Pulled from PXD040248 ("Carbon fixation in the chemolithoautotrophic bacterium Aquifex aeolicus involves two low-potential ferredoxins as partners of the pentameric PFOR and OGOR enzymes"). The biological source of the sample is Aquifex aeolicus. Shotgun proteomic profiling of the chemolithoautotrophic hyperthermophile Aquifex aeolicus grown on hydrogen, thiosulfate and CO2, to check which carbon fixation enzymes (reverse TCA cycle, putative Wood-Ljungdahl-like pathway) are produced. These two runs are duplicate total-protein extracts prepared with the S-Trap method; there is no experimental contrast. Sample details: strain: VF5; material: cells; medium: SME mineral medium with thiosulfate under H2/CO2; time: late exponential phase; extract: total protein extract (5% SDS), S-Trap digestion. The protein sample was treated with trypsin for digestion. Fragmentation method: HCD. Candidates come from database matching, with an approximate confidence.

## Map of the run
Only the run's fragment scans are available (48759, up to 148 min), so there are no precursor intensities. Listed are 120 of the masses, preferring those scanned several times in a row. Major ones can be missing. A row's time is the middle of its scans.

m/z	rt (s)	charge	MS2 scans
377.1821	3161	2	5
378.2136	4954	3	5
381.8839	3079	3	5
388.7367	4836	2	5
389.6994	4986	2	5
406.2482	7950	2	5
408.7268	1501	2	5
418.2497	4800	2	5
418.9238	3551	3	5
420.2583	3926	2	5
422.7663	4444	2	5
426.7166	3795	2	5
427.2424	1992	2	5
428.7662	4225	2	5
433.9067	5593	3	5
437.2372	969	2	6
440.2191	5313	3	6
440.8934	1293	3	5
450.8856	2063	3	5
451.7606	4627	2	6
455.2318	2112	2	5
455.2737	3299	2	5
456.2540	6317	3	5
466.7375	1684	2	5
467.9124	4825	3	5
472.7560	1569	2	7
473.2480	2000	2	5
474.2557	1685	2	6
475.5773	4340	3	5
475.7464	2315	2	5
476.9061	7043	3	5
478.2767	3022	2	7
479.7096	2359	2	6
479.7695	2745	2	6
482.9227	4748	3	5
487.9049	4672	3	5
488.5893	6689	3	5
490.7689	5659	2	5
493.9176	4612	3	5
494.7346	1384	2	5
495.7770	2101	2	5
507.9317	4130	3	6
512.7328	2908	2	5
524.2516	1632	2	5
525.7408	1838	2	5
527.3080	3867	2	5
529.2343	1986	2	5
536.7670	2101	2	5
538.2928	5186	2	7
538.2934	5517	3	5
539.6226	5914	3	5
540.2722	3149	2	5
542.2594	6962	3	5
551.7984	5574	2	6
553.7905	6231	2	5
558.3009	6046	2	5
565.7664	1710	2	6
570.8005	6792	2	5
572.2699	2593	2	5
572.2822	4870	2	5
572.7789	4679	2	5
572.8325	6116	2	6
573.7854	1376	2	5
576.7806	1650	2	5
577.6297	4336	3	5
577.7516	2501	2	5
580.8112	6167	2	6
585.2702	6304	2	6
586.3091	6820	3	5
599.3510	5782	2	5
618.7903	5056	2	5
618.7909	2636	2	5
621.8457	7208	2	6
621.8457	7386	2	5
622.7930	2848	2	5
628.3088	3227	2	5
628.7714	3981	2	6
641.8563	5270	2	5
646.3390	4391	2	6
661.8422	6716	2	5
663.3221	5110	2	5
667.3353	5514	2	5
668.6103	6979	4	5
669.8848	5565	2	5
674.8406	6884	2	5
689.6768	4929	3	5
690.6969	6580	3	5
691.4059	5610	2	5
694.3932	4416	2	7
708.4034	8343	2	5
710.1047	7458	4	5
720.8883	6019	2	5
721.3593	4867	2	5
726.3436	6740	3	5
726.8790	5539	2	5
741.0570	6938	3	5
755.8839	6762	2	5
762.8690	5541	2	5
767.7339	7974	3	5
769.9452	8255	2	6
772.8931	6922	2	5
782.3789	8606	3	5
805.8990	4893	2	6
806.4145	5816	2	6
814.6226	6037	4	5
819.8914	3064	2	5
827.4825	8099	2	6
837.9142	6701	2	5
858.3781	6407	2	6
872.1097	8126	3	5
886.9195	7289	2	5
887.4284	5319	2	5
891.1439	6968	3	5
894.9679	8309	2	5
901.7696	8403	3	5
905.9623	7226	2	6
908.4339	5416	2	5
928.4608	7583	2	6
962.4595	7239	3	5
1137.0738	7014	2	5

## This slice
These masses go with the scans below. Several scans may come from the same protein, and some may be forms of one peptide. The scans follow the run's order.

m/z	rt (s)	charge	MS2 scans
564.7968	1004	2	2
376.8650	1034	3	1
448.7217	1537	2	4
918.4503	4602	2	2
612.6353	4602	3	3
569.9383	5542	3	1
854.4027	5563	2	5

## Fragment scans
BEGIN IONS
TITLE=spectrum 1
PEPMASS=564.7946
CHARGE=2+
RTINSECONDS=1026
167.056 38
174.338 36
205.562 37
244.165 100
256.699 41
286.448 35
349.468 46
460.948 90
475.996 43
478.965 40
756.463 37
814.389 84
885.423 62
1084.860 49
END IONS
Marked peaks:
- y2, 244.17
- b6, 814.39
- b7, 885.42
Ranked matches:
#1 HDRYEIAPK, probability 90%
Source protein: MPN domain-containing protein (aq_1691, O67597)

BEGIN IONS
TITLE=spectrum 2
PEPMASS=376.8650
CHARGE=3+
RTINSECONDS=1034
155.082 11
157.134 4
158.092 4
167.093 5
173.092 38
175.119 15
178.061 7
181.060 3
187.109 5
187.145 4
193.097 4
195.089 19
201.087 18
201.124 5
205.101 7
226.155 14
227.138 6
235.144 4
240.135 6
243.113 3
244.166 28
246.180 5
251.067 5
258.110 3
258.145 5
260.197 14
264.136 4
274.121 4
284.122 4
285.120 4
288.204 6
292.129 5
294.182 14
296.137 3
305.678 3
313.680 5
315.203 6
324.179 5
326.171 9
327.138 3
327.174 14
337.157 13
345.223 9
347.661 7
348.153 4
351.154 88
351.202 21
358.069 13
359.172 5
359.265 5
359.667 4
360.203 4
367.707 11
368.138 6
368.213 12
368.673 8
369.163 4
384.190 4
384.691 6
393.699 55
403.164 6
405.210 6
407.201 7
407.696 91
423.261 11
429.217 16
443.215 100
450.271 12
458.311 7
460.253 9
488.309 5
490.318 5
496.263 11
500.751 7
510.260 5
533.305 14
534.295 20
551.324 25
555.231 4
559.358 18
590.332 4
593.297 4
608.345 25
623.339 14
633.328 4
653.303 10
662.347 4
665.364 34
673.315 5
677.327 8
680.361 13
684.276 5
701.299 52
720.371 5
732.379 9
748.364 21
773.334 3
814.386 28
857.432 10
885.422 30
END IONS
The same neutral mass as scan 1, at another charge and at about the same time. The peaks in common include that scan's b6, b7 and y2.
Marked peaks:
- b3^2+, 205.10
- y2-H2O, 226.16
- y2-NH3, 227.14
- y2, 244.17
- y3, 315.20
- b5^2+, 351.15
- b6^2+, 407.70
- b7^2+, 443.22
- y8^2+, 496.26
- b4-NH3, 555.23
- b5-NH3, 684.28
- b5, 701.30
- b6, 814.39
- a7, 857.43
- b7, 885.42
Ranked matches:
#1 HDRYEIAPK, probability 99%
Source protein: MPN domain-containing protein (aq_1691, O67597)

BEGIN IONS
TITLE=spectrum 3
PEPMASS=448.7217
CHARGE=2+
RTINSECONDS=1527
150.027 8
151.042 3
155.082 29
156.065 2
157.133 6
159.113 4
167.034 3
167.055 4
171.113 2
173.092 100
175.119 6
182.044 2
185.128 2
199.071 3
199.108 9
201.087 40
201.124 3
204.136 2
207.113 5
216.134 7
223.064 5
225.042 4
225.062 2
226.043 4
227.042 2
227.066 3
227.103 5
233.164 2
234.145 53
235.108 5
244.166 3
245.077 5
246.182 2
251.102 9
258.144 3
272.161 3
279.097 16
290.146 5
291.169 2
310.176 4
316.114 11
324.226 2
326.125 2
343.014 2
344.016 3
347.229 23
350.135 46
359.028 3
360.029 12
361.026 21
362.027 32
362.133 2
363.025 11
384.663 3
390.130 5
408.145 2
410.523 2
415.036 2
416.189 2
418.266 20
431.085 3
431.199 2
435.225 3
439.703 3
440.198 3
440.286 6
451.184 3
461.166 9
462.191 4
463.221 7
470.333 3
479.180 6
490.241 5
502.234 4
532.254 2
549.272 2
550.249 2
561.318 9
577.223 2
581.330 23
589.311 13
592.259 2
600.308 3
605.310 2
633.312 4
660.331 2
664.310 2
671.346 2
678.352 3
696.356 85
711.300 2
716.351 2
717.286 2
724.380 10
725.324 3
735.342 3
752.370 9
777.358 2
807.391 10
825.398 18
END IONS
Marked peaks:
- internal AI-CO, 157.13
- a2, 173.09
- internal AI, 185.13
- b2, 201.09
- y4-NH3^2+, 201.12
- internal YA-CO, 207.11
- y2-H2O, 216.13
- internal ED-H2O, 227.07
- y2, 234.15
- internal YA, 235.11
- internal ED, 245.08
- internal DY-CO, 251.10
- internal AIS, 272.16
- internal DY, 279.10
- y5^2+, 291.17
- b3, 316.11
- y3, 347.23
- internal DYA, 350.14
- y4, 418.27
- internal YAIS, 435.23
- a4, 451.18
- b4-H2O, 461.17
- internal DYAI, 463.22
- b4, 479.18
- y5, 581.33
- y6-H2O, 678.35
- y6, 696.36
- y7-H2O, 807.39
- y7, 825.40
Ranked matches:
#1 AEDYAISK, probability 99%
Source protein: MPN domain-containing protein (aq_1691, O67597)

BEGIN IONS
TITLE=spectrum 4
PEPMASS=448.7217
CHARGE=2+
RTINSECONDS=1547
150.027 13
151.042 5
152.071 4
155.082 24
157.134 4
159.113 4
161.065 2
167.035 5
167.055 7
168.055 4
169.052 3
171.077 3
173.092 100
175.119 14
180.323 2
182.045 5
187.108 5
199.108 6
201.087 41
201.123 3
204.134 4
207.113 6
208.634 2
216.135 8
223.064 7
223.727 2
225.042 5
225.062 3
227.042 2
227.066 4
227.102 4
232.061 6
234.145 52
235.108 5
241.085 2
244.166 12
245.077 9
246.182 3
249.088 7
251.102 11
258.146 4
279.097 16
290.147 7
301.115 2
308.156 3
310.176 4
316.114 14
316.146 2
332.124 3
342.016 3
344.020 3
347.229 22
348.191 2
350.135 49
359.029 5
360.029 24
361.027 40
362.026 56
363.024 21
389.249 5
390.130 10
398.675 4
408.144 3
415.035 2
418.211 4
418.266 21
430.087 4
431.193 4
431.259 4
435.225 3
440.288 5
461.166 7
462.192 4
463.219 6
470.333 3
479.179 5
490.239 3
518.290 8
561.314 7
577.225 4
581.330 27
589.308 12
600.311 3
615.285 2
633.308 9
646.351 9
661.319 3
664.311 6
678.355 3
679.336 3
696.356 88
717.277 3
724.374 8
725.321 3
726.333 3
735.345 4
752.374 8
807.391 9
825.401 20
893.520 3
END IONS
Same precursor as scan 3 and at about the same time. The peaks in common include that scan's b3, b4, y2, y3, y4, y5, y6 and y7.
Marked peaks:
- a2, 173.09
- b2, 201.09
- y4-NH3^2+, 201.12
- internal YA-CO, 207.11
- y2-H2O, 216.14
- internal ED-H2O, 227.07
- y2, 234.15
- internal YA, 235.11
- internal ED, 245.08
- internal DY-CO, 251.10
- internal DY, 279.10
- b3, 316.11
- y3, 347.23
- internal YAI, 348.19
- internal DYA, 350.14
- y4, 418.27
- internal YAIS, 435.23
- b4-H2O, 461.17
- internal DYAI, 463.22
- b4, 479.18
- y5, 581.33
- y6-NH3, 679.34
- y6, 696.36
- y7-H2O, 807.39
- y7, 825.40
Ranked matches:
#1 AEDYAISK, probability 99%
Source protein: MPN domain-containing protein (aq_1691, O67597)

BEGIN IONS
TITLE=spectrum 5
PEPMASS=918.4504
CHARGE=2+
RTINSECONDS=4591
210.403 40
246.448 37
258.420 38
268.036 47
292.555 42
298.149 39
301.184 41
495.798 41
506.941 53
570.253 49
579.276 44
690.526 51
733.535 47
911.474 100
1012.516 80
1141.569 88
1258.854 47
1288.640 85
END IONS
Marked peaks:
- y8, 911.47
- y9, 1012.52
- y10, 1141.57
- y11, 1288.64
Ranked matches:
#1 IAYEAFETPNANPDRK, probability 90%
Source protein: MPN domain-containing protein (aq_1691, O67597)

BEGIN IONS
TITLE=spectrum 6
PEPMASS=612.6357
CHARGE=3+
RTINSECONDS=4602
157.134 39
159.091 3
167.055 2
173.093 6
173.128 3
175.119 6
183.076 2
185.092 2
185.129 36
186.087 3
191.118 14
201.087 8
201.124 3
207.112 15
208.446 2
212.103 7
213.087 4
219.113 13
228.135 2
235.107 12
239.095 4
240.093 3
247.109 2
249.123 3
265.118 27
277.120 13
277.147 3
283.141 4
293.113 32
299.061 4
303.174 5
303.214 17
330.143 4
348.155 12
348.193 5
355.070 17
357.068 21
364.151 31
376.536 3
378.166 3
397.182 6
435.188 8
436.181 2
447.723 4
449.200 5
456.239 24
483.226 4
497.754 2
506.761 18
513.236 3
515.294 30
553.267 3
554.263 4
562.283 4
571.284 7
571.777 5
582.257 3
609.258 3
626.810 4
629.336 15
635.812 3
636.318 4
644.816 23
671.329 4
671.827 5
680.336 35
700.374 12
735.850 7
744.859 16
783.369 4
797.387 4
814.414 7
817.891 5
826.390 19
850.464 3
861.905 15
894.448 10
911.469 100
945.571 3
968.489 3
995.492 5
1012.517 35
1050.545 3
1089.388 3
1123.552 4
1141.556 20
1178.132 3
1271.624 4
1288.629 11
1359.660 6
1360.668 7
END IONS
The same neutral mass as scan 5, in a different charge state and at about the same time. The peaks in common include scan 5's y8, y9, y10 and y11.
Marked peaks:
- a2, 157.13
- internal EA-CO, 173.09
- internal EA-H2O, 183.08
- internal PD-CO, 185.09
- b2, 185.13
- internal NA, 186.09
- internal AF-CO, 191.12
- internal EA, 201.09
- internal AY-CO, 207.11
- internal PN, 212.10
- internal PD, 213.09
- internal AF, 219.11
- internal AY, 235.11
- internal FE-CO, 249.12
- internal YE-CO, 265.12
- internal FE, 277.12
- internal PNA, 283.14
- internal YE, 293.11
- y2, 303.21
- internal EAF-H2O, 330.14
- internal EAF, 348.16
- b3, 348.19
- internal AYE, 364.15
- internal FET, 378.17
- internal PNAN, 397.18
- internal AYEA, 435.19
- y8-NH3^2+, 447.72
- internal AFET, 449.20
- y8^2+, 456.24
- y9-H2O^2+, 497.75
- y9^2+, 506.76
- y4, 515.29
- y10-H2O^2+, 562.28
- y10^2+, 571.28
- internal PNANPD, 609.26
- y5, 629.34
- y11-H2O^2+, 635.81
- y11-H2O^2+ isotope, 636.32
- y11^2+, 644.82
- y12-H2O^2+, 671.33
- y12-NH3^2+, 671.83
- y12^2+, 680.34
- y6, 700.37
- y13-H2O^2+, 735.85
- y13^2+, 744.86
- y7-NH3, 797.39
- y7, 814.41
- y14^2+, 826.39
- y15^2+, 861.91
- y8-NH3, 894.45
- y8, 911.47
- y9-NH3, 995.49
- y9, 1012.52
- y10-H2O, 1123.55
- y10, 1141.56
- y11, 1288.63
- y12, 1359.66
- y12 isotope, 1360.67
Ranked matches:
#1 IAYEAFETPNANPDRK, probability 99%
Source protein: MPN domain-containing protein (aq_1691, O67597)

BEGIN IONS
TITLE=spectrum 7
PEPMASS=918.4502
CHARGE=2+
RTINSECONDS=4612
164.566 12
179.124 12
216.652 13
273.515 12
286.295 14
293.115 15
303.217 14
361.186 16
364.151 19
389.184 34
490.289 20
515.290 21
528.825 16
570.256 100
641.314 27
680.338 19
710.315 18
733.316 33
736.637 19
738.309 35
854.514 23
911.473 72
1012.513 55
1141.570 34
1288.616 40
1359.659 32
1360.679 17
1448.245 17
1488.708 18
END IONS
Same precursor as scan 5 and at about the same time. Shared peaks include scan 5's y8, y9, y10 and y11.
Marked peaks:
- y2, 303.22
- internal AYE, 364.15
- y4, 515.29
- y12^2+, 680.34
- y8, 911.47
- y9, 1012.51
- y10, 1141.57
- y11, 1288.62
- y12, 1359.66
- y13, 1488.71
Ranked matches:
#1 IAYEAFETPNANPDRK, probability 99%
Source protein: MPN domain-containing protein (aq_1691, O67597)

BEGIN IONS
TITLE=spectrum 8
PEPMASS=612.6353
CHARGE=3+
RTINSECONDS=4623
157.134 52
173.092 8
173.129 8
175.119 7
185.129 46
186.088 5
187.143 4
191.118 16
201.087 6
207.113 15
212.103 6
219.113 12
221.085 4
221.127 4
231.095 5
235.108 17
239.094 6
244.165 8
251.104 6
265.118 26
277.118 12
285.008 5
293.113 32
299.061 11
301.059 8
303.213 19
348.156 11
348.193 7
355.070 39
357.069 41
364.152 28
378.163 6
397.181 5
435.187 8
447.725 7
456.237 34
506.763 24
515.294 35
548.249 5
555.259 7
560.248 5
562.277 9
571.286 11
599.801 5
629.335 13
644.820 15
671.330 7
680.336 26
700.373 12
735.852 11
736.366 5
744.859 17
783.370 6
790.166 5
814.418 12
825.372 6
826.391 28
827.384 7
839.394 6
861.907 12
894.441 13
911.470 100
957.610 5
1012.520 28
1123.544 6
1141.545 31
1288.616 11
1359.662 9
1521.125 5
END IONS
The same precursor as scan 6 and at about the same time. Recurring here: that scan's y10^2+, y11, y11^2+, y12, y12^2+, y13^2+, y14^2+ and y15^2+.
Marked peaks:
- a2, 157.13
- internal EA-CO, 173.09
- b2, 185.13
- internal NA, 186.09
- internal AF-CO, 191.12
- internal EA, 201.09
- internal AY-CO, 207.11
- internal PN, 212.10
- internal AF, 219.11
- internal AY, 235.11
- internal YE-CO, 265.12
- internal FE, 277.12
- internal YE, 293.11
- y2, 303.21
- internal EAF, 348.16
- b3, 348.19
- internal AYE, 364.15
- internal FET, 378.16
- internal PNAN, 397.18
- internal AYEA, 435.19
- y8-NH3^2+, 447.73
- y8^2+, 456.24
- y9^2+, 506.76
- y4, 515.29
- y10-H2O^2+, 562.28
- y10^2+, 571.29
- y5, 629.34
- y11^2+, 644.82
- y12-H2O^2+, 671.33
- y12^2+, 680.34
- y6, 700.37
- y13-H2O^2+, 735.85
- y13^2+, 744.86
- y7, 814.42
- y14^2+, 826.39
- y15^2+, 861.91
- y8-NH3, 894.44
- y8, 911.47
- y9, 1012.52
- y10-H2O, 1123.54
- y10, 1141.55
- y11, 1288.62
- y12, 1359.66
Ranked matches:
#1 IAYEAFETPNANPDRK, probability 99%
Source protein: MPN domain-containing protein (aq_1691, O67597)

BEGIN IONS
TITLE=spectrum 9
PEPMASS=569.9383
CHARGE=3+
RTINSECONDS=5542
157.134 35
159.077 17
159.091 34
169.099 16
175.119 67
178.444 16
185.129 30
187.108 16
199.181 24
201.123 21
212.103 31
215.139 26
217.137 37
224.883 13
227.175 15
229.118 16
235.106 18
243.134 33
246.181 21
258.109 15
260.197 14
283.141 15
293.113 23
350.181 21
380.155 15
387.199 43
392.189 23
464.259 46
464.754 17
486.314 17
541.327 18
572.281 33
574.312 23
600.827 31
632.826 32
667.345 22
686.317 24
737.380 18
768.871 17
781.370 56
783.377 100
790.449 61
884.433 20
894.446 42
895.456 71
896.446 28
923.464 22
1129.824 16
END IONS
Compared with scan 8, this peptide measures about 128.09 Da lighter. The peaks in common include that scan's b2. Shifted by that mass: that scan's y2 to 175.12 (y1 here), y4 to 387.20 (y3 here), y6 to 572.28 (y5 here), y7 to 686.32 (y6 here), y8 to 783.38 (y7 here).
Marked peaks:
- a2, 157.13
- y1, 175.12
- b2, 185.13
- internal PNA, 283.14
- y3, 387.20
- y7^2+, 392.19
- y5, 572.28
- y6, 686.32
- y7, 783.38
- y8, 884.43
Ranked matches:
#1 IAYEAFETPNANPDR, probability 99%
Source protein: MPN domain-containing protein (aq_1691, O67597)

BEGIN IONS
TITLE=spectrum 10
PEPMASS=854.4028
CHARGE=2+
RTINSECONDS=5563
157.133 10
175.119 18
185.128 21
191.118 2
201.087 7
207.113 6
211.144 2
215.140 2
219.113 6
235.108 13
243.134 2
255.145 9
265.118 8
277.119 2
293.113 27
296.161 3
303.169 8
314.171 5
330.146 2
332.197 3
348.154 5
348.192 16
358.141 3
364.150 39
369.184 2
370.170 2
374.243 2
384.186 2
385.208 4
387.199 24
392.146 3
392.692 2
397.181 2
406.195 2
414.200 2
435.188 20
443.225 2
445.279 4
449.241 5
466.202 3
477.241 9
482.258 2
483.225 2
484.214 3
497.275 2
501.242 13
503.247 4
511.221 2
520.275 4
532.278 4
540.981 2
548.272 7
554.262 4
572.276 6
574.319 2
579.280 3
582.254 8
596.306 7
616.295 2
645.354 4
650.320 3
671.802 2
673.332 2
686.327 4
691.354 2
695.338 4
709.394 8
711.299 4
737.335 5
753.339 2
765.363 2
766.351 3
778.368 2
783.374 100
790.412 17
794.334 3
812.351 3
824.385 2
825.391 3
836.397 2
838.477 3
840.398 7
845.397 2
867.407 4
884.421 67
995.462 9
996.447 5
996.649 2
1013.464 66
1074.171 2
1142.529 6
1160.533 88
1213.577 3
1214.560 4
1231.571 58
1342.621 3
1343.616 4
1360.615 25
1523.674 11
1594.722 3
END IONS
Same neutral mass as scan 9, in a different charge state and at about the same time. Recurring here: scan 9's b2, y1, y3, y5, y6, y7 and y8.
Marked peaks:
- a2, 157.13
- y1, 175.12
- b2, 185.13
- internal AF-CO, 191.12
- internal EA, 201.09
- internal AY-CO, 207.11
- internal AF, 219.11
- internal AY, 235.11
- internal YE-CO, 265.12
- internal FE, 277.12
- internal YE, 293.11
- internal EAF-H2O, 330.15
- internal EAF, 348.15
- b3, 348.19
- internal AYE, 364.15
- y3-H2O, 369.18
- y3-NH3, 370.17
- internal TPNA, 384.19
- y3, 387.20
- internal PNAN, 397.18
- internal AYEA, 435.19
- y4-NH3, 484.21
- y4, 501.24
- internal YEAF, 511.22
- a5, 520.28
- b5, 548.27
- y5, 572.28
- y11^2+, 616.30
- y12-H2O^2+, 671.80
- y6, 686.33
- b6, 695.34
- y13-H2O^2+, 753.34
- y7-H2O, 765.36
- y7-NH3, 766.35
- y7, 783.37
- b7, 824.39
- prec-H2O^2+, 845.40
- y8, 884.42
- y9-H2O, 995.46
- y9-NH3, 996.45
- y9, 1013.46
- y10-H2O, 1142.53
- y10, 1160.53
- y11, 1231.57
- y12, 1360.62
- y13, 1523.67
- y14, 1594.72
Ranked matches:
#1 IAYEAFETPNANPDR, probability 99%
Source protein: MPN domain-containing protein (aq_1691, O67597)

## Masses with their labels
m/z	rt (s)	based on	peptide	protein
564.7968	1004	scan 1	HDRYEIAPK	MPN domain-containing protein (O67597)
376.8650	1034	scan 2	HDRYEIAPK	MPN domain-containing protein (O67597)
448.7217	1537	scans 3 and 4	AEDYAISK	MPN domain-containing protein (O67597)
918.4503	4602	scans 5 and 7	IAYEAFETPNANPDRK	MPN domain-containing protein (O67597)
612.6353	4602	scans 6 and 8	IAYEAFETPNANPDRK	MPN domain-containing protein (O67597)
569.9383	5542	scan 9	IAYEAFETPNANPDR	MPN domain-containing protein (O67597)
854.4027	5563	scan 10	IAYEAFETPNANPDR	MPN domain-containing protein (O67597)

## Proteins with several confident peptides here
- Scans 1, 2, 3, 4, 5, 6, 7, 8, 9 and 10: 4 peptides of MPN domain-containing protein (aq_1691, O67597). These scans cover residues 38-62 and 67-74 of its 138 residues.